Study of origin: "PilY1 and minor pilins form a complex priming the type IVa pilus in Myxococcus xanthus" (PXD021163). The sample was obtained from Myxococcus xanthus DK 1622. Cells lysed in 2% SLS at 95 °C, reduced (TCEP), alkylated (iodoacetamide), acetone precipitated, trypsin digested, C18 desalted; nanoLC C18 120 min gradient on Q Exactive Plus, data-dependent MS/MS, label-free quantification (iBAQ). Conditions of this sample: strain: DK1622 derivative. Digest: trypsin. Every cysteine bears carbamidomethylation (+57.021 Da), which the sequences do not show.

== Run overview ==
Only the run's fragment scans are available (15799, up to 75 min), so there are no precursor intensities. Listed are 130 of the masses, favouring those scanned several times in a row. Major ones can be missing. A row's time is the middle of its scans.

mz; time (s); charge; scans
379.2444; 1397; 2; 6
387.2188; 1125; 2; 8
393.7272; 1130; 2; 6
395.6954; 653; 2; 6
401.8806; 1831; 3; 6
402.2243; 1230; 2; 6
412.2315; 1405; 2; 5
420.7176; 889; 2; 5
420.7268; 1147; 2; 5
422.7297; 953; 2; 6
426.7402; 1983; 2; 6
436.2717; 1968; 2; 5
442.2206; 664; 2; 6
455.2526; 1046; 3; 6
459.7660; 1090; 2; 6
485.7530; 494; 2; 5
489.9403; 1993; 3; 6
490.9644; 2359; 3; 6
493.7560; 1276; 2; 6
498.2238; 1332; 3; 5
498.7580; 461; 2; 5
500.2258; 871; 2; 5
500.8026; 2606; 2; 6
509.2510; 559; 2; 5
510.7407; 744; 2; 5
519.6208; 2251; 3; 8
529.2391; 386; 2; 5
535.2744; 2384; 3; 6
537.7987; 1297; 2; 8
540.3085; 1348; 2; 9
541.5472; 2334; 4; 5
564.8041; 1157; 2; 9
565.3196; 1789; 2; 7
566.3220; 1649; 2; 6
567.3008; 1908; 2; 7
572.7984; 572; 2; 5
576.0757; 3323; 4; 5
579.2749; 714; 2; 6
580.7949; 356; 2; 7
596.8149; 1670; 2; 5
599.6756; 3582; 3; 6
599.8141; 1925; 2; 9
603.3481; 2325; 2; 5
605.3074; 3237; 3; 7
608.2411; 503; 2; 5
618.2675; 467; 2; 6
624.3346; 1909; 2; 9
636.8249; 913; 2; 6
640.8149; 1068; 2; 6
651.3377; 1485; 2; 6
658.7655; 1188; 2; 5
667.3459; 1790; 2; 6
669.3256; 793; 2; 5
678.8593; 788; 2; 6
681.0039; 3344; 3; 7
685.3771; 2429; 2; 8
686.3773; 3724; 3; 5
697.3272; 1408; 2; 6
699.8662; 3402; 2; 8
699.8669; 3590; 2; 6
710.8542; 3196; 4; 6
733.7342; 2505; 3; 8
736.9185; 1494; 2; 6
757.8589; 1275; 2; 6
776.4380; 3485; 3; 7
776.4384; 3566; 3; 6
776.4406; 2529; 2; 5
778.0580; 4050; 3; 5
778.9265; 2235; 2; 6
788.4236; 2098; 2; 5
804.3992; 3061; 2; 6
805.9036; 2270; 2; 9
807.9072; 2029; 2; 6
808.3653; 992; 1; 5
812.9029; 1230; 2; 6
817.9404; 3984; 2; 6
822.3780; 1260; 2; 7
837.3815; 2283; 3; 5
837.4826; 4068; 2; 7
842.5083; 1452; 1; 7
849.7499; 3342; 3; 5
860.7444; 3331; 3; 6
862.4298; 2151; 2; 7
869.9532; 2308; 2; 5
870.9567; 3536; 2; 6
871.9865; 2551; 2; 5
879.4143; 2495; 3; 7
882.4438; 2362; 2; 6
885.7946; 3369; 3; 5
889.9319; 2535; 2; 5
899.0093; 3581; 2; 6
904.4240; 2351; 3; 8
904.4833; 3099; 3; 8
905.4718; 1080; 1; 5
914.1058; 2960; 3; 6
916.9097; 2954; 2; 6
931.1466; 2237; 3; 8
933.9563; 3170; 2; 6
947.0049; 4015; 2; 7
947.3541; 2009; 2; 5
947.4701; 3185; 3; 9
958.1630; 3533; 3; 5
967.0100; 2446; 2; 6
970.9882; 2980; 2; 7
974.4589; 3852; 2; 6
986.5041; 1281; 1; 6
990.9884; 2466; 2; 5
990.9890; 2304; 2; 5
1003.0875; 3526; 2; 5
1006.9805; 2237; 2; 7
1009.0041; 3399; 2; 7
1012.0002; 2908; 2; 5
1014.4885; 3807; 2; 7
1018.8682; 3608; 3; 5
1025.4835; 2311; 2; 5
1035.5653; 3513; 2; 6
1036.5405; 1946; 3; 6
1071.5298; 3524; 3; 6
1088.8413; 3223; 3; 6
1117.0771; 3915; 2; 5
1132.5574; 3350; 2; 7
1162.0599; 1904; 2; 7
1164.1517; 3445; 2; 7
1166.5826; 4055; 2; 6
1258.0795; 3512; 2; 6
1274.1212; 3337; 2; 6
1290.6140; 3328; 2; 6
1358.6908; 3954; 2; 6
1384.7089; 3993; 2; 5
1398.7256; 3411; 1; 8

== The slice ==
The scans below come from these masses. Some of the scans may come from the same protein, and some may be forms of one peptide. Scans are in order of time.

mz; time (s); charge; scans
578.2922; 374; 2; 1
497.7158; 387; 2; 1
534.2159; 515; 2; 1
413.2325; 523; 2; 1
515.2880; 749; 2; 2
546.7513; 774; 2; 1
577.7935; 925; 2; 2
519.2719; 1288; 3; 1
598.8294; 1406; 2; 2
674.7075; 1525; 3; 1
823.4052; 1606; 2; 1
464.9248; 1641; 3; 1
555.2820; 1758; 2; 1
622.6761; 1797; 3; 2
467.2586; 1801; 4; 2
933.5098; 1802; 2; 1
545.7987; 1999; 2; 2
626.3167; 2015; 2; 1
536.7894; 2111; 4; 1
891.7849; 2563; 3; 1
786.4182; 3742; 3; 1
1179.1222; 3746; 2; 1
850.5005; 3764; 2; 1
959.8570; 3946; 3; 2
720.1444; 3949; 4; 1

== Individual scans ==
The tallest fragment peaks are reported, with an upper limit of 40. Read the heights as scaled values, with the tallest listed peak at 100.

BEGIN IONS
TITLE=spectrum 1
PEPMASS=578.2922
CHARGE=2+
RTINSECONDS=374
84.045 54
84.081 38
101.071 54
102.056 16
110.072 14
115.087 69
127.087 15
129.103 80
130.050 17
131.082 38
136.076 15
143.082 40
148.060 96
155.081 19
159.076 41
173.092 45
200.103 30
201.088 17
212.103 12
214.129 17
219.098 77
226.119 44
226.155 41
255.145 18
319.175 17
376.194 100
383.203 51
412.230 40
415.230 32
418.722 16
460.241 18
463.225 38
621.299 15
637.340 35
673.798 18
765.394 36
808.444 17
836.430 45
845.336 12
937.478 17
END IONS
Peak annotations:
m/z 148.060: y1
m/z 219.098: y2
m/z 214.129: b2
m/z 412.230: b4
m/z 255.145: b5++
m/z 637.340: b6
m/z 319.175: b6++
m/z 765.394: b7
m/z 383.203: b7++
m/z 836.430: b8
m/z 418.722: b8++
m/z 937.478: b9
m/z 130.050: y1-H2O
m/z 201.088: y2-H2O
m/z 460.241: b9-H2O++
m/z 808.444: a8
m/z 84.045: E-H2O immonium
m/z 101.071: Q immonium
m/z 102.056: E immonium
Best candidate: GRPTPQQATAE, 99%
Source protein: peptidylprolyl isomerase (MXAN_0469, Q1DF34)

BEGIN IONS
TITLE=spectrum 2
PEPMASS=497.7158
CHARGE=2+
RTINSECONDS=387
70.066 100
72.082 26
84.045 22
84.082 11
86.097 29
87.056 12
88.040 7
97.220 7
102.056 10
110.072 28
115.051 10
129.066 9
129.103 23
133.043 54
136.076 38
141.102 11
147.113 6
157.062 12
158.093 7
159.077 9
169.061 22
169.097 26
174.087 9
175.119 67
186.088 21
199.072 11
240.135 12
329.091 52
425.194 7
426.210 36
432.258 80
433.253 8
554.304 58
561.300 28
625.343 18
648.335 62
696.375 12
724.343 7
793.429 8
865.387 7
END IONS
Peak annotations:
m/z 175.119: y1
m/z 432.258: y4
m/z 561.300: y5
m/z 648.335: y6
m/z 865.387: y8
m/z 158.093: y1-NH3
m/z 169.061: b2-H2O
m/z 329.091: b3-H2O
m/z 102.056: a1
m/z 159.077: a2
m/z 84.045: E-H2O immonium
m/z 86.097: L/I immonium
m/z 133.043: C(cam) immonium
Best candidate: EGCSEGSLR, 99%
Source protein: Lipoprotein (MXAN_6577, Q1CY24)

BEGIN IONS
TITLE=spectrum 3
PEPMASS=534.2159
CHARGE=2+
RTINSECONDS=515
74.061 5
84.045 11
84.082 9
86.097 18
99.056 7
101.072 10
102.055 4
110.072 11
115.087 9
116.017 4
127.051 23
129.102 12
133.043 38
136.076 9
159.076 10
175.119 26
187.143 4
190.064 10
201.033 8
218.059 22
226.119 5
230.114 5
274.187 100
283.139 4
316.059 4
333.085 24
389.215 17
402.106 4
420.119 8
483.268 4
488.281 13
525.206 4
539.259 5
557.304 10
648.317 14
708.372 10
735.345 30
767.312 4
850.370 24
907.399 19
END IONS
Peak annotations:
m/z 175.119: y1
m/z 274.187: y2
m/z 389.215: y3
m/z 488.281: y4
m/z 648.317: y5
m/z 735.345: y6
m/z 850.370: y7
m/z 907.399: y8
m/z 218.059: b2
m/z 333.085: b3
m/z 420.119: b4
m/z 402.106: b4-H2O
m/z 133.043: a1
m/z 190.064: a2
m/z 525.206: p-H2O++
Best candidate: CGDSCVDVR, 99%
Source protein: Lipoprotein (MXAN_6577, Q1CY24)

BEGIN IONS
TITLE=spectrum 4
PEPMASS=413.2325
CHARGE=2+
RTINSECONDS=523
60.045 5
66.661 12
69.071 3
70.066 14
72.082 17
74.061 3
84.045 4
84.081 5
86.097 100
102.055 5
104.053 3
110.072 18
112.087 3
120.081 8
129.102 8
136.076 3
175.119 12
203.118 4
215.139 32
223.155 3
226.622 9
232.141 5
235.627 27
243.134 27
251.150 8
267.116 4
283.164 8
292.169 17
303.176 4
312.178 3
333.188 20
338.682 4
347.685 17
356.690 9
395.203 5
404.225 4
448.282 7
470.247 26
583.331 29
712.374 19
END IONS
Peak annotations:
m/z 175.119: y1
m/z 232.141: y2
m/z 333.188: y3
m/z 470.247: y4
m/z 235.627: y4++
m/z 583.331: y5
m/z 292.169: y5++
m/z 712.374: y6
m/z 356.690: y6++
m/z 243.134: b2
m/z 226.622: y4-H2O++
m/z 283.164: y5-H2O++
m/z 347.685: y6-H2O++
m/z 215.139: a2
m/z 404.225: p-H2O++
m/z 223.155: int. LH-CO
m/z 251.150: int. LH
m/z 74.061: T immonium
m/z 84.045: E-H2O immonium
m/z 86.097: L/I immonium
m/z 102.055: E immonium
m/z 110.072: H immonium
m/z 112.087: R-NH3 immonium
Best candidate: IELHTGR, 99%
Source protein: Pyridoxine 5'-phosphate synthase (pdxJ, Q1D499)

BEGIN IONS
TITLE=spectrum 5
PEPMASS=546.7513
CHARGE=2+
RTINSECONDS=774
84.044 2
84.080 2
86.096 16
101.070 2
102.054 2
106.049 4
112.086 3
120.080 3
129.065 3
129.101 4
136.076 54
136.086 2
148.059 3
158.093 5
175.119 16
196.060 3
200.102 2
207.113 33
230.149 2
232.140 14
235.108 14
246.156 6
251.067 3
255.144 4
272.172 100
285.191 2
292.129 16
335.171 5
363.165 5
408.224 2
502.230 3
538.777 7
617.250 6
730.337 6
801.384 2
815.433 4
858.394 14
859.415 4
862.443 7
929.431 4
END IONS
Peak annotations:
m/z 175.119: y1
m/z 272.172: y2
m/z 502.230: y4
m/z 617.250: y5
m/z 730.337: y6
m/z 858.394: y8
m/z 929.431: y9
m/z 235.108: b2
m/z 292.129: b3
m/z 363.165: b4
m/z 158.093: y1-NH3
m/z 255.144: y2-NH3
m/z 207.113: a2
m/z 335.171: a4
m/z 101.070: int. AG-CO
m/z 129.065: int. AG
m/z 200.102: int. AGA
m/z 86.096: L/I immonium
m/z 112.086: R-NH3 immonium
m/z 136.076: Y immonium
Best candidate: YAGAIDDDPR, 99%
Source protein: Thioredoxin domain-containing protein (MXAN_0290, Q1DFK3)

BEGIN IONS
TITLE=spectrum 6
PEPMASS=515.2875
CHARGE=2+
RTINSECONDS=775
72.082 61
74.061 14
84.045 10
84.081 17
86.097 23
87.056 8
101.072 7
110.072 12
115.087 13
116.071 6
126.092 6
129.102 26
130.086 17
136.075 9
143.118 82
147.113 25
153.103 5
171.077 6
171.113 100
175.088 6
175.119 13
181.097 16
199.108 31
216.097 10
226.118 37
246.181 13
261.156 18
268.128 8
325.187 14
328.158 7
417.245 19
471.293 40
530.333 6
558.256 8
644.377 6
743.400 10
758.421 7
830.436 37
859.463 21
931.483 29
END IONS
Peak annotations:
m/z 147.113: y1
m/z 261.156: y2
m/z 417.245: y4
m/z 530.333: y5
m/z 644.377: y6
m/z 758.421: y7
m/z 859.463: y8
m/z 171.113: b2
m/z 129.102: y1-H2O
m/z 130.086: y1-NH3
m/z 153.103: b2-H2O
m/z 143.118: a2
m/z 216.097: int. TN
m/z 72.082: V immonium
m/z 74.061: T immonium
m/z 84.081: K-NH3 immonium
m/z 86.097: L/I immonium
m/z 87.056: N immonium
Best candidate: AVTNNLGVNK, 99%
Source protein: Sodium:dicarboxylate symporter family protein (MXAN_3877, Q1D5L6)

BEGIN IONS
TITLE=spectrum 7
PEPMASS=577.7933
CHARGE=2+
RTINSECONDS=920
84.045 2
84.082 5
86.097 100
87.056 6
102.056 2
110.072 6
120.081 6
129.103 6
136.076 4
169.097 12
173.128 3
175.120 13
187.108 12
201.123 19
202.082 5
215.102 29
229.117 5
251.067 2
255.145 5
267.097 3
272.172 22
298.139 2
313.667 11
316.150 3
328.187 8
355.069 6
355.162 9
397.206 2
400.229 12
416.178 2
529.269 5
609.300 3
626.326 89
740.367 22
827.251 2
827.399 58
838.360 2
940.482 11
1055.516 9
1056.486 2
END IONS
Peak annotations:
m/z 175.120: y1
m/z 272.172: y2
m/z 400.229: y3
m/z 313.667: y5++
m/z 740.367: y6
m/z 827.399: y7
m/z 940.482: y8
m/z 1055.516: y9
m/z 215.102: b2
m/z 328.187: b3
m/z 529.269: b5
m/z 626.326: b6
m/z 255.145: y2-NH3
m/z 609.300: y5-NH3
m/z 397.206: b4-H2O
m/z 187.108: a2
m/z 173.128: int. IS-CO
m/z 201.123: int. IS
m/z 202.082: int. SN
m/z 229.117: int. DI
m/z 298.139: int. DIS-H2O
m/z 316.150: int. DIS
m/z 355.162: int. PEQ
m/z 84.045: E-H2O immonium
m/z 86.097: L/I immonium
m/z 87.056: N immonium
m/z 102.056: E immonium
Best candidate: VDISNPEQPR, 99%
Source protein: Lipoprotein (MXAN_6577, Q1CY24)

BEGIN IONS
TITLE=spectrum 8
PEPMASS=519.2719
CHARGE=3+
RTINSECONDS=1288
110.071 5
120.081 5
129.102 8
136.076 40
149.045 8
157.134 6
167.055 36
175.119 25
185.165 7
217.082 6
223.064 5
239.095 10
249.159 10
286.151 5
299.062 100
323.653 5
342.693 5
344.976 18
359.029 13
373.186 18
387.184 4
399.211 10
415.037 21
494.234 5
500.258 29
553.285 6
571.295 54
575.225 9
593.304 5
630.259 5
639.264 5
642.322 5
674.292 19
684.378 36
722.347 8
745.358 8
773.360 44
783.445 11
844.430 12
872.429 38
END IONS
Peak annotations:
m/z 175.119: y1
m/z 399.211: y3
m/z 500.258: y4
m/z 571.295: y5
m/z 286.151: y5++
m/z 684.378: y6
m/z 342.693: y6++
m/z 783.445: y7
m/z 575.225: b5
m/z 674.292: b6
m/z 773.360: b7
m/z 387.184: b7++
m/z 872.429: b8
m/z 553.285: y5-H2O
m/z 844.430: a8
m/z 110.071: H immonium
Best candidate: MGDRDVVVIATSHR, 99%
Source protein: Uncharacterized protein (MXAN_4466, Q1D3Y6)

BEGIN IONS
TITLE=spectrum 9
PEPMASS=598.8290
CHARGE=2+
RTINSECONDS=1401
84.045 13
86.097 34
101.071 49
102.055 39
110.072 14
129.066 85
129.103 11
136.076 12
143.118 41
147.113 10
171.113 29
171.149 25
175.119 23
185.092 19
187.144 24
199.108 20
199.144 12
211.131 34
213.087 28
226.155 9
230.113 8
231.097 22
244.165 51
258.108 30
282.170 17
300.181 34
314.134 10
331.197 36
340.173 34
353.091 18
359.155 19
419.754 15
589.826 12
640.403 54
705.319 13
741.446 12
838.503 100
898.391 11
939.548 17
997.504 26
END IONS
Peak annotations:
m/z 147.113: y1
m/z 244.165: y2
m/z 331.197: y3
m/z 640.403: y6
m/z 741.446: y7
m/z 838.503: y8
m/z 419.754: y8++
m/z 939.548: y9
m/z 129.066: b2
m/z 258.108: b3
m/z 359.155: b4
m/z 129.103: y1-H2O
m/z 226.155: y2-H2O
m/z 101.071: a2
m/z 230.113: a3
m/z 589.826: p-H2O++
m/z 171.113: int. TP-CO
m/z 185.092: int. SP
m/z 199.108: int. TP
m/z 213.087: int. ET-H2O
m/z 231.097: int. ET
m/z 84.045: E-H2O immonium
m/z 86.097: L/I immonium
m/z 102.055: E immonium
Best candidate: GAETPTPLVSPK, 90%
Source protein: Long-chain-fatty-acid--CoA ligase (MXAN_2536, Q1D9B8)

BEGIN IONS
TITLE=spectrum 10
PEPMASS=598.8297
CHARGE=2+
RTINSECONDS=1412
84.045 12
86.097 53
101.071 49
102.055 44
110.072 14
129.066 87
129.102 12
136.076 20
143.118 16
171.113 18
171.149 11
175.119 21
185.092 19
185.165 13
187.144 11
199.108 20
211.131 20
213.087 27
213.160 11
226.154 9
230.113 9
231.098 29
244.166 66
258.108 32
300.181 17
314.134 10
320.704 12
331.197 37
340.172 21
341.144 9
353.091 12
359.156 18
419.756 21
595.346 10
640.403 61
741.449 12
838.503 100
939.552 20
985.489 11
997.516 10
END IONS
Same precursor as scan 9 and at about the same time. Recurring here: that scan's b4, y2, y3, y6, y7, y8, y8++ and y9.
Peak annotations:
m/z 244.166: y2
m/z 331.197: y3
m/z 640.403: y6
m/z 320.704: y6++
m/z 741.449: y7
m/z 838.503: y8
m/z 419.756: y8++
m/z 939.552: y9
m/z 129.066: b2
m/z 258.108: b3
m/z 359.156: b4
m/z 129.102: y1-H2O
m/z 226.154: y2-H2O
m/z 341.144: b4-H2O
m/z 101.071: a2
m/z 230.113: a3
m/z 171.113: int. TP-CO
m/z 185.092: int. SP
m/z 185.165: int. LV-CO
m/z 199.108: int. TP
m/z 213.087: int. ET-H2O
m/z 213.160: int. LV
m/z 231.098: int. ET
m/z 595.346: int. PTPLVS
m/z 84.045: E-H2O immonium
m/z 86.097: L/I immonium
m/z 102.055: E immonium
Best candidate: GAETPTPLVSPK, 90%
Source protein: Long-chain-fatty-acid--CoA ligase (MXAN_2536, Q1D9B8)

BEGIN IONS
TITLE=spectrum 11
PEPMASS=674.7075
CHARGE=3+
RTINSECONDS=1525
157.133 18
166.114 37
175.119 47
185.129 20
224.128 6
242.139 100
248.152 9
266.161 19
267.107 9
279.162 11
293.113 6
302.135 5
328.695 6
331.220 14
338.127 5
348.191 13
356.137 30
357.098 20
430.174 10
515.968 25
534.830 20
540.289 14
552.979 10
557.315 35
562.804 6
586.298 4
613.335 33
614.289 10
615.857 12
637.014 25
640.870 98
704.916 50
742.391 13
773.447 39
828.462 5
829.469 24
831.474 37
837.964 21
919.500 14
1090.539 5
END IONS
Peak annotations:
m/z 175.119: y1
m/z 331.220: y2
m/z 166.114: y2++
m/z 557.315: y4
m/z 279.162: y4++
m/z 328.695: y5++
m/z 534.830: y9++
m/z 640.870: y11++
m/z 704.916: y12++
m/z 773.447: y13++
m/z 837.964: y14++
m/z 919.500: y15++
m/z 613.335: y15+++
m/z 637.014: y16+++
m/z 185.129: b2
m/z 348.191: b3
m/z 614.289: b5
m/z 742.391: b6
m/z 540.289: y4-NH3
m/z 157.133: a2
m/z 586.298: a5
m/z 266.161: int. HK
m/z 267.107: int. EH
m/z 293.113: int. YE
m/z 430.174: int. YEH
Best candidate: LAYEHKPDVVTLVPERR, 50%; IAYEHKPDVVTLVPERR, 50%
These differ only by I and L, which have the same mass.
Source protein: Pyridoxine 5'-phosphate synthase (pdxJ, Q1D499)

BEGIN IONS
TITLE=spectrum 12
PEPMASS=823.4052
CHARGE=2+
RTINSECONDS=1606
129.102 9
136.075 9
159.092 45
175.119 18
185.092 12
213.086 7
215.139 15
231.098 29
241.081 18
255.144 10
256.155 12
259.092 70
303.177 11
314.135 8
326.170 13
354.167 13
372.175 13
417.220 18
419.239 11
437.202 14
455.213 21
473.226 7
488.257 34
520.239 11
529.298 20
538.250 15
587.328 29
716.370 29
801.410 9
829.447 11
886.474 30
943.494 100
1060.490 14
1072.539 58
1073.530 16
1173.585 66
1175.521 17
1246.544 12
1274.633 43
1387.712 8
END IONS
Peak annotations:
m/z 175.119: y1
m/z 303.177: y2
m/z 417.220: y3
m/z 488.257: y4
m/z 587.328: y5
m/z 716.370: y6
m/z 829.447: y7
m/z 886.474: y8
m/z 943.494: y9
m/z 1072.539: y10
m/z 1173.585: y11
m/z 1274.633: y12
m/z 1387.712: y13
m/z 259.092: b2
m/z 372.175: b3
m/z 473.226: b4
m/z 241.081: b2-H2O
m/z 354.167: b3-H2O
m/z 455.213: b4-H2O
m/z 231.098: a2
m/z 215.139: int. LT
Best candidate: EELTTEGGLEVANQR, 99%
Source protein: Pyridoxine 5'-phosphate synthase (pdxJ, Q1D499)

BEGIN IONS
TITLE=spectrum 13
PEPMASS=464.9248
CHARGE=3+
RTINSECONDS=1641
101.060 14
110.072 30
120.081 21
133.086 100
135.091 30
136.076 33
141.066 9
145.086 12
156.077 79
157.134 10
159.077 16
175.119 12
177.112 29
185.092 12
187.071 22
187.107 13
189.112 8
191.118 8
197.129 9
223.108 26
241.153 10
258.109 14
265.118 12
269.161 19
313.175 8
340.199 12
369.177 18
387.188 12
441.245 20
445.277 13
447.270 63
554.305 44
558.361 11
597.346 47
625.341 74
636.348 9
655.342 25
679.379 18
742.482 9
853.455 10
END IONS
Peak annotations:
m/z 156.077: y1
m/z 269.161: y2
m/z 340.199: y3
m/z 441.245: y4
m/z 655.342: y6
m/z 554.305: b5
m/z 625.341: b6
m/z 313.175: b6++
m/z 853.455: b8
m/z 597.346: a6
m/z 387.188: int. DVTA
m/z 110.072: H immonium
Best candidate: RPVSNAIDVTALH, 99%
Source protein: Lipoprotein (MXAN_6577, Q1CY24)
Probably mixed in: GEALLAQVK, charge 2, m/z 464.78; its peaks: b2 187.071, b3 258.109, y4 445.277, y5 558.361, y7 742.482

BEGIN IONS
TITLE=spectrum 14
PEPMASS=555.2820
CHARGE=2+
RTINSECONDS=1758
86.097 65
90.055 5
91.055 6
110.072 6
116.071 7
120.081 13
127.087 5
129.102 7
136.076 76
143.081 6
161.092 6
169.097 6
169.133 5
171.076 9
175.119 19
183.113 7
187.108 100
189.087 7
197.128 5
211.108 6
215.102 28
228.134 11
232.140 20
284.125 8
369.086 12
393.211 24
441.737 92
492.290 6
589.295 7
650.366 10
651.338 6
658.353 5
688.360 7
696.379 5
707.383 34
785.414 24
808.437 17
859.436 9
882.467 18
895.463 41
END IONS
Peak annotations:
m/z 175.119: y1
m/z 492.290: y4
m/z 650.366: y6
m/z 707.383: y7
m/z 808.437: y8
m/z 895.463: y9
m/z 215.102: b2
m/z 284.125: b3-H2O
m/z 187.108: a2
m/z 161.092: int. ST-CO
m/z 171.076: int. ST-H2O
m/z 189.087: int. ST
m/z 86.097: L/I immonium
m/z 120.081: F immonium
Best candidate: DVSTGGTGFLR, 99%
Source protein: Uncharacterized protein (MXAN_4466, Q1D3Y6)

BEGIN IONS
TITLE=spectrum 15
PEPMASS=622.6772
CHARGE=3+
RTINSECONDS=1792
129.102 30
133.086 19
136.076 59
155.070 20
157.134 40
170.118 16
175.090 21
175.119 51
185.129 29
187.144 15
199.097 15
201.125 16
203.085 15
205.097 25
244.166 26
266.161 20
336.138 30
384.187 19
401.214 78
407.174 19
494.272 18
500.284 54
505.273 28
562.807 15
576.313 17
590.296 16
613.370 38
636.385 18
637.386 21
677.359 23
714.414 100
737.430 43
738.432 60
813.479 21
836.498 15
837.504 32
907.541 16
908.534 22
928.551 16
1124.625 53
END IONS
Peak annotations:
m/z 175.119: y1
m/z 401.214: y3
m/z 500.284: y4
m/z 613.370: y5
m/z 714.414: y6
m/z 813.479: y7
m/z 1124.625: y10
m/z 185.129: b2
m/z 384.187: y3-NH3
m/z 157.134: a2
m/z 201.125: int. VT
m/z 266.161: int. HK
m/z 136.076: Y immonium
Best candidate: LAYEHKPDVVTLVPER, 50%; IAYEHKPDVVTLVPER, 50%
These differ only by I and L, which have the same mass.
Source protein: Pyridoxine 5'-phosphate synthase (pdxJ, Q1D499)

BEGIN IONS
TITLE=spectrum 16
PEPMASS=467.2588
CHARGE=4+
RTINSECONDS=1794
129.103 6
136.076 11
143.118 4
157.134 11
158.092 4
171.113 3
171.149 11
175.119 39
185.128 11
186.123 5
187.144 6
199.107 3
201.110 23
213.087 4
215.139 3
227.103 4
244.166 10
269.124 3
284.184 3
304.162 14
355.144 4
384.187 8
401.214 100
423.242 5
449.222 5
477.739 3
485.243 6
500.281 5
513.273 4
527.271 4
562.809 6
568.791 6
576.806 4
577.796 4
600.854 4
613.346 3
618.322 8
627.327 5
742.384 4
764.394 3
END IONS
Peak annotations:
m/z 175.119: y1
m/z 304.162: y2
m/z 401.214: y3
m/z 201.110: y3++
m/z 500.281: y4
m/z 185.128: b2
m/z 742.384: b6
m/z 477.739: b8++
m/z 527.271: b9++
m/z 576.806: b10++
m/z 627.327: b11++
m/z 158.092: y1-NH3
m/z 384.187: y3-NH3
m/z 618.322: b11-H2O++
m/z 157.134: a2
m/z 187.144: int. TL-CO
m/z 199.107: int. PE-CO
m/z 213.087: int. PD
m/z 215.139: int. TL
m/z 227.103: int. PE
m/z 136.076: Y immonium
Best candidate: LAYEHKPDVVTLVPER, 50%; IAYEHKPDVVTLVPER, 50%
These differ only by I and L, which have the same mass.
Source protein: Pyridoxine 5'-phosphate synthase (pdxJ, Q1D499)

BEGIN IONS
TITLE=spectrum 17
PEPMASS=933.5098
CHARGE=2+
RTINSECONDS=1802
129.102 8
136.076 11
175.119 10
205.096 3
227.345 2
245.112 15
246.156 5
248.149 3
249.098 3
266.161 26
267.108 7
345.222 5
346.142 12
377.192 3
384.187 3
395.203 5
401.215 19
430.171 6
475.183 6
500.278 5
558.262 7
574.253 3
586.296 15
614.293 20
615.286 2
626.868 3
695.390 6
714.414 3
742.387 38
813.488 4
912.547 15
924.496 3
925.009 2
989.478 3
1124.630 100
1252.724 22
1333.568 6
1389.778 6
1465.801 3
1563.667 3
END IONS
Peak annotations:
m/z 175.119: y1
m/z 401.215: y3
m/z 500.278: y4
m/z 714.414: y6
m/z 813.488: y7
m/z 912.547: y8
m/z 1124.630: y10
m/z 1252.724: y11
m/z 626.868: y11++
m/z 1389.778: y12
m/z 695.390: y12++
m/z 614.293: b5
m/z 742.387: b6
m/z 1465.801: b13
m/z 384.187: y3-NH3
m/z 586.296: a5
m/z 924.496: p-H2O++
m/z 925.009: p-NH3++
m/z 249.098: int. EH-H2O
m/z 266.161: int. HK
m/z 267.108: int. EH
m/z 377.192: int. EHK-H2O
m/z 395.203: int. EHK
m/z 430.171: int. YEH
m/z 136.076: Y immonium
Best candidate: LAYEHKPDVVTLVPER, 50%; IAYEHKPDVVTLVPER, 50%
These differ only by I and L, which have the same mass.
Source protein: Pyridoxine 5'-phosphate synthase (pdxJ, Q1D499)

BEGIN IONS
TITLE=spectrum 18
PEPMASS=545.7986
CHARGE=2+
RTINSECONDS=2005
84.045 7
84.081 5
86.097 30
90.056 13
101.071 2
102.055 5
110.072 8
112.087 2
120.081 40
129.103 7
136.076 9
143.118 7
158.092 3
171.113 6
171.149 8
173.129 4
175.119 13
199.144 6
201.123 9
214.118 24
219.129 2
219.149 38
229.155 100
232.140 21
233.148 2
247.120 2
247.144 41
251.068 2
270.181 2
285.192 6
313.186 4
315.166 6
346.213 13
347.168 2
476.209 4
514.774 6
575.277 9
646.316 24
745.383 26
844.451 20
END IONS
Peak annotations:
m/z 175.119: y1
m/z 232.140: y2
m/z 347.168: y3
m/z 476.209: y4
m/z 575.277: y5
m/z 646.316: y6
m/z 745.383: y7
m/z 844.451: y8
m/z 247.144: b2
m/z 346.213: b3
m/z 158.092: y1-NH3
m/z 219.149: a2
m/z 143.118: int. VA-CO
m/z 171.113: int. VA
m/z 171.149: int. VV-CO
m/z 199.144: int. VV
m/z 270.181: int. VVA
m/z 84.045: E-H2O immonium
m/z 102.055: E immonium
m/z 112.087: R-NH3 immonium
m/z 120.081: F immonium
Best candidate: VFVVAVEDGR, 99%
Source protein: Lipoprotein (MXAN_6577, Q1CY24)

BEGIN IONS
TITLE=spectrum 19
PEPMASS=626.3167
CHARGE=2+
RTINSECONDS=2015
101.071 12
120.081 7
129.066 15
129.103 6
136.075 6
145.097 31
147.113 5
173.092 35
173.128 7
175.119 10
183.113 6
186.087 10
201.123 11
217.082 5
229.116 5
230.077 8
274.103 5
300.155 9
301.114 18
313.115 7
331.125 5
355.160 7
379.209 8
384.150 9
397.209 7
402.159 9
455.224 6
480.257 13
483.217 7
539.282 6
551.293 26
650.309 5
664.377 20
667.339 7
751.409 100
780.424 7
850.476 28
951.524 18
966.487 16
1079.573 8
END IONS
Peak annotations:
m/z 175.119: y1
m/z 379.209: y3
m/z 480.257: y4
m/z 551.293: y5
m/z 664.377: y6
m/z 751.409: y7
m/z 850.476: y8
m/z 951.524: y9
m/z 129.066: b2
m/z 186.087: b3
m/z 301.114: b4
m/z 402.159: b5
m/z 384.150: b5-H2O
m/z 483.217: b6-H2O
m/z 101.071: a2
m/z 173.128: int. TV-CO
m/z 183.113: int. TV-H2O
m/z 201.123: int. TV
m/z 217.082: int. DT
m/z 230.077: int. GGD
m/z 274.103: int. GDT
m/z 331.125: int. GGDT
m/z 120.081: F immonium
Best candidate: AGGDTVSLATGFR, 99%
Source protein: Uncharacterized protein (MXAN_4466, Q1D3Y6)
Probably mixed in: TALDALQAASYK, charge 2, m/z 626.34; its peaks: y1 147.113, b2 173.092, y3 397.209, y5 539.282, y6 667.339, y7 780.424, y9 966.487, y10 1079.573

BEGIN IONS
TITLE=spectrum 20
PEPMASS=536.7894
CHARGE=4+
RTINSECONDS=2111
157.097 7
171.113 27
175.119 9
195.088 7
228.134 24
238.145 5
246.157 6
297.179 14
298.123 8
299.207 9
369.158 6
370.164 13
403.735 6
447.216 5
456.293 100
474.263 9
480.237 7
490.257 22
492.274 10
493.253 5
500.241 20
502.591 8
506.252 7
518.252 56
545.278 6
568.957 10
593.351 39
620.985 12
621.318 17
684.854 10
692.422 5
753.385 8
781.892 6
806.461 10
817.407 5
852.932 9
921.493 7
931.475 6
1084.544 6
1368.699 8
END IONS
Peak annotations:
m/z 175.119: y1
m/z 246.157: y2
m/z 456.293: y4
m/z 593.351: y5
m/z 297.179: y5++
m/z 692.422: y6
m/z 806.461: y7
m/z 403.735: y7++
m/z 921.493: y8
m/z 1084.544: y9
m/z 1368.699: y12
m/z 684.854: y12++
m/z 753.385: y13++
m/z 502.591: y13+++
m/z 781.892: y14++
m/z 817.407: y15++
m/z 545.278: y15+++
m/z 852.932: y16++
m/z 568.957: y16+++
m/z 620.985: y18+++
m/z 171.113: b2
m/z 157.097: int. GV
m/z 195.088: int. GH
m/z 228.134: int. LN
m/z 621.318: y18+++ 13C
Best candidate: LGLGVAAGHGLNYDNVHPIAR, 99%
Source protein: Pyridoxine 5'-phosphate synthase (pdxJ, Q1D499)

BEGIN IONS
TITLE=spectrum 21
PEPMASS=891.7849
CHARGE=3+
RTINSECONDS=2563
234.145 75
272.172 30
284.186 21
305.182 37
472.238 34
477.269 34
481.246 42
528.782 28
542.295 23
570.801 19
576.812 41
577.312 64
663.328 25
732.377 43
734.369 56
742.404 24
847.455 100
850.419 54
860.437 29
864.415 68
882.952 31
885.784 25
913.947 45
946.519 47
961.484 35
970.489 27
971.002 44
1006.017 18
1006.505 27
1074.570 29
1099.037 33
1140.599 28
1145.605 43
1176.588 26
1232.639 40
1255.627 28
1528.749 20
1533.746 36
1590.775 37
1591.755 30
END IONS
Peak annotations:
m/z 234.145: y2
m/z 305.182: y3
m/z 477.269: y5
m/z 663.328: y7
m/z 734.369: y8
m/z 847.455: y9
m/z 946.519: y10
m/z 542.295: y11++
m/z 1140.599: y12
m/z 570.801: y12++
m/z 1255.627: y13
m/z 1528.749: y15
m/z 732.377: b7
m/z 860.437: b8
m/z 961.484: b9
m/z 481.246: b9++
m/z 1074.570: b10
m/z 1145.605: b11
m/z 1232.639: b12
m/z 1533.746: b14
m/z 1590.775: b15
m/z 864.415: b16++
m/z 913.947: b17++
m/z 970.489: b18++
m/z 1006.017: b19++
m/z 1099.037: b21++
m/z 528.782: b10-H2O++
m/z 885.784: p-H2O+++
Best candidate: RQFGSGVQTLASWDGHVLAADATASK, 99%
Source protein: Lipoprotein (MXAN_6577, Q1CY24)

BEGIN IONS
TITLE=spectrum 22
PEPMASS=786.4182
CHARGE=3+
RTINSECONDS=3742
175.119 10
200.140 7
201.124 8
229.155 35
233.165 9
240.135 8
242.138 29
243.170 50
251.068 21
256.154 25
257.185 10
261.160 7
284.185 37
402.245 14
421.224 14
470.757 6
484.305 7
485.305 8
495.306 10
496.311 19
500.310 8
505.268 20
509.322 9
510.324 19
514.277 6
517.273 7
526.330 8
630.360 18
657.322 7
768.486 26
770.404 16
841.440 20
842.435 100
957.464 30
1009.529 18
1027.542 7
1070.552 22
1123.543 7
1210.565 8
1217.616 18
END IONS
Peak annotations:
m/z 175.119: y1
m/z 402.245: y3
m/z 517.273: y4
m/z 630.360: y5
m/z 842.435: y7
m/z 957.464: y8
m/z 1070.552: y9
m/z 1217.616: y10
m/z 657.322: b6
m/z 770.404: b7
m/z 841.440: b8
m/z 421.224: b8++
m/z 470.757: b9++
m/z 1027.542: b10
m/z 514.277: b10++
m/z 1009.529: b10-H2O
m/z 505.268: b10-H2O++
m/z 200.140: a2
m/z 201.124: int. SL
m/z 233.165: int. LF-CO
m/z 261.160: int. LF
Best candidate: NLKDGEIAVSLFIDPDLDQVR, 99%
Source protein: Pyridoxine 5'-phosphate synthase (pdxJ, Q1D499)

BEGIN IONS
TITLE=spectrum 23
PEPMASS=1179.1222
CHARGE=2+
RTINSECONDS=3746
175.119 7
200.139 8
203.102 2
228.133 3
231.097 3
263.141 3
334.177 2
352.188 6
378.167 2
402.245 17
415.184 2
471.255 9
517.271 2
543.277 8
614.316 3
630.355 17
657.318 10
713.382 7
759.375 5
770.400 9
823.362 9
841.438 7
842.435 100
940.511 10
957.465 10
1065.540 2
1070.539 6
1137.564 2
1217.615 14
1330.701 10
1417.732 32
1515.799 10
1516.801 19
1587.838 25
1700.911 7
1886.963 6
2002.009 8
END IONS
Same neutral mass as scan 22, at another charge and at about the same time. The peaks in common include scan 22's y1, y3, y4, y5, y7, y8, y9 and y10.
Peak annotations:
m/z 175.119: y1
m/z 402.245: y3
m/z 517.271: y4
m/z 630.355: y5
m/z 842.435: y7
m/z 957.465: y8
m/z 1070.539: y9
m/z 1217.615: y10
m/z 1330.701: y11
m/z 1417.732: y12
m/z 1516.801: y13
m/z 1587.838: y14
m/z 1700.911: y15
m/z 1886.963: y17
m/z 2002.009: y18
m/z 228.133: b2
m/z 471.255: b4
m/z 657.318: b6
m/z 770.400: b7
m/z 841.438: b8
m/z 940.511: b9
m/z 1515.799: b14
m/z 200.139: a2
m/z 415.184: int. DGEI
Best candidate: NLKDGEIAVSLFIDPDLDQVR, 99%
Source protein: Pyridoxine 5'-phosphate synthase (pdxJ, Q1D499)

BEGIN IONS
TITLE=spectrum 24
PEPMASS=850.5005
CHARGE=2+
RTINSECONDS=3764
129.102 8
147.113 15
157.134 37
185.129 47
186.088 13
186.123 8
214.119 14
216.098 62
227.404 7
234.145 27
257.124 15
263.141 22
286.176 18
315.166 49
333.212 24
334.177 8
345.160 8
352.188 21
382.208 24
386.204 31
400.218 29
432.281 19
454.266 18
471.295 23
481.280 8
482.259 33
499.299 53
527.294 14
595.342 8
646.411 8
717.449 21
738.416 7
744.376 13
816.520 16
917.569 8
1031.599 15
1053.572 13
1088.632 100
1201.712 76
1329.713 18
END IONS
Peak annotations:
m/z 147.113: y1
m/z 234.145: y2
m/z 333.212: y3
m/z 432.281: y4
m/z 646.411: y6
m/z 717.449: y7
m/z 816.520: y8
m/z 917.569: y9
m/z 1031.599: y10
m/z 1088.632: y11
m/z 1201.712: y12
m/z 185.129: b2
m/z 286.176: b3
m/z 400.218: b4
m/z 129.102: y1-H2O
m/z 382.208: b4-H2O
m/z 481.280: b5-H2O
m/z 482.259: b5-NH3
m/z 595.342: b6-NH3
m/z 157.134: a2
m/z 186.123: int. NV-CO
m/z 214.119: int. NV
m/z 216.098: int. TN
m/z 315.166: int. TNV
m/z 386.204: int. IGNT
Best candidate: AITNVIGNTVATLVVSK, 99%
Source protein: Sodium:dicarboxylate symporter family protein (MXAN_2970, Q1D844)

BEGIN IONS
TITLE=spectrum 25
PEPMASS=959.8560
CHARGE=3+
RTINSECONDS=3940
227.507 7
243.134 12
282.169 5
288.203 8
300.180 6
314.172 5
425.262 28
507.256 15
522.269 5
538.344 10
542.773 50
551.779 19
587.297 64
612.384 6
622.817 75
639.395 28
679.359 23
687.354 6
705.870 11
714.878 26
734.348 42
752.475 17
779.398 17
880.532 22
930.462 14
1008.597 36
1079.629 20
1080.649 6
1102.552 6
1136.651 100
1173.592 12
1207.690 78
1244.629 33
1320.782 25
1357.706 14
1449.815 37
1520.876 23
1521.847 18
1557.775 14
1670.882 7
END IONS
Peak annotations:
m/z 288.203: y2
m/z 425.262: y3
m/z 538.344: y4
m/z 639.395: y5
m/z 752.475: y6
m/z 880.532: y7
m/z 1008.597: y8
m/z 1079.629: y9
m/z 1136.651: y10
m/z 1207.690: y11
m/z 1320.782: y12
m/z 1449.815: y13
m/z 522.269: b4
m/z 734.348: b6
m/z 930.462: b8
m/z 1102.552: b10
m/z 551.779: b10++
m/z 1173.592: b11
m/z 587.297: b11++
m/z 1244.629: b12
m/z 622.817: b12++
m/z 1357.706: b13
m/z 679.359: b13++
m/z 714.878: b14++
m/z 1557.775: b15
m/z 779.398: b15++
m/z 1670.882: b16
m/z 507.256: b9-H2O++
m/z 542.773: b10-H2O++
m/z 705.870: b14-H2O++
m/z 243.134: int. EL
m/z 314.172: int. LAE
Best candidate: RTTYPDPVTAAALAELAGAQQITIHLR, 99%
Source protein: Pyridoxine 5'-phosphate synthase (pdxJ, Q1D499)

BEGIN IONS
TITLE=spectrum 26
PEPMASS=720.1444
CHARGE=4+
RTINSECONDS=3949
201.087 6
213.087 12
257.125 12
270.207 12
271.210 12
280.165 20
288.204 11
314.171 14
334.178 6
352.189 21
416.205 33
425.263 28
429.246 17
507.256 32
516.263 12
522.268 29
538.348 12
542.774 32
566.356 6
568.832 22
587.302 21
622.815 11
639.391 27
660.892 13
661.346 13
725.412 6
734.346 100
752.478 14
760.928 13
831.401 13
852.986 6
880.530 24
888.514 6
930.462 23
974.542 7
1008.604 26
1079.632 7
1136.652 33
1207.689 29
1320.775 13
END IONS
Same neutral mass as scan 25, in a different charge state and at about the same time. Shared peaks include that scan's y5, y6, y7, y8, y9, y10, y11 and y12.
Peak annotations:
m/z 288.204: y2
m/z 425.263: y3
m/z 538.348: y4
m/z 639.391: y5
m/z 752.478: y6
m/z 880.530: y7
m/z 1008.604: y8
m/z 1079.632: y9
m/z 1136.652: y10
m/z 568.832: y10++
m/z 1207.689: y11
m/z 1320.775: y12
m/z 660.892: y12++
m/z 725.412: y13++
m/z 760.928: y14++
m/z 852.986: y16++
m/z 888.514: y17++
m/z 974.542: y19++
m/z 522.268: b4
m/z 734.346: b6
m/z 831.401: b7
m/z 416.205: b7++
m/z 930.462: b8
m/z 516.263: b9++
m/z 587.302: b11++
m/z 622.815: b12++
m/z 507.256: b9-H2O++
m/z 542.774: b10-H2O++
m/z 201.087: int. AE
m/z 213.087: int. PD
m/z 257.125: int. QQ
m/z 314.171: int. LAE
Best candidate: RTTYPDPVTAAALAELAGAQQITIHLR, 99%
Source protein: Pyridoxine 5'-phosphate synthase (pdxJ, Q1D499)

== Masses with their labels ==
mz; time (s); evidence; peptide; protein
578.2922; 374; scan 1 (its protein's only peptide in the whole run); GRPTPQQATAE; peptidylprolyl isomerase (Q1DF34) (rests on one peptide)
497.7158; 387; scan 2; EGCSEGSLR; Lipoprotein (Q1CY24)
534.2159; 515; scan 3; CGDSCVDVR; Lipoprotein (Q1CY24)
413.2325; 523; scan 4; IELHTGR; pdxJ
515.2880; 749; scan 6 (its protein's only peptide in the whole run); AVTNNLGVNK; Sodium:dicarboxylate symporter family protein (Q1D5L6) (rests on one peptide)
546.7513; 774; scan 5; YAGAIDDDPR; Thioredoxin domain-containing protein (Q1DFK3)
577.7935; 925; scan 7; VDISNPEQPR; Lipoprotein (Q1CY24)
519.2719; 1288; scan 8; MGDRDVVVIATSHR; Uncharacterized protein (Q1D3Y6)
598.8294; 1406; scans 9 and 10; GAETPTPLVSPK; Long-chain-fatty-acid--CoA ligase (Q1D9B8)
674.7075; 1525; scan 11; LAYEHKPDVVTLVPERR (I or L uncertain); pdxJ
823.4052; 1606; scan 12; EELTTEGGLEVANQR; pdxJ
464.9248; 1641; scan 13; RPVSNAIDVTALH; Lipoprotein (Q1CY24)
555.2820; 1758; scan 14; DVSTGGTGFLR; Uncharacterized protein (Q1D3Y6)
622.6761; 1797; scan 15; LAYEHKPDVVTLVPER (I or L uncertain); pdxJ
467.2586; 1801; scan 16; LAYEHKPDVVTLVPER (I or L uncertain); pdxJ
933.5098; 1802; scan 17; LAYEHKPDVVTLVPER (I or L uncertain); pdxJ
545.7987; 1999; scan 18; VFVVAVEDGR; Lipoprotein (Q1CY24)
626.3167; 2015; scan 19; AGGDTVSLATGFR; Uncharacterized protein (Q1D3Y6)
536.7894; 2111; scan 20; LGLGVAAGHGLNYDNVHPIAR; pdxJ
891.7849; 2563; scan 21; RQFGSGVQTLASWDGHVLAADATASK; Lipoprotein (Q1CY24)
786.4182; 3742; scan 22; NLKDGEIAVSLFIDPDLDQVR; pdxJ
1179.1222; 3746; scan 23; NLKDGEIAVSLFIDPDLDQVR; pdxJ
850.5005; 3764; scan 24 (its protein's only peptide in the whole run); AITNVIGNTVATLVVSK; Sodium:dicarboxylate symporter family protein (Q1D844) (rests on one peptide)
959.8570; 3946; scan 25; RTTYPDPVTAAALAELAGAQQITIHLR; pdxJ
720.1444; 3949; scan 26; RTTYPDPVTAAALAELAGAQQITIHLR; pdxJ

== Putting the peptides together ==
- Scans 2, 3, 7, 13, 18 and 21: 6 peptides of Lipoprotein (MXAN_6577, Q1CY24). These scans cover residues 118-135, 187-212, 318-327, 491-500 and 526-538 of its 538 residues.
- Scans 4, 11, 12, 15, 16, 17, 20, 22, 23, 25 and 26: 7 peptides of Pyridoxine 5'-phosphate synthase (pdxJ, Q1D499). These scans cover residues 26-52, 87-118, 127-147, 157-163 and 190-210 of its 247 residues.
- Scans 8, 14 and 19: 3 peptides of Uncharacterized protein (MXAN_4466, Q1D3Y6). These scans cover residues 133-145, 199-212 and 335-345 of its 392 residues.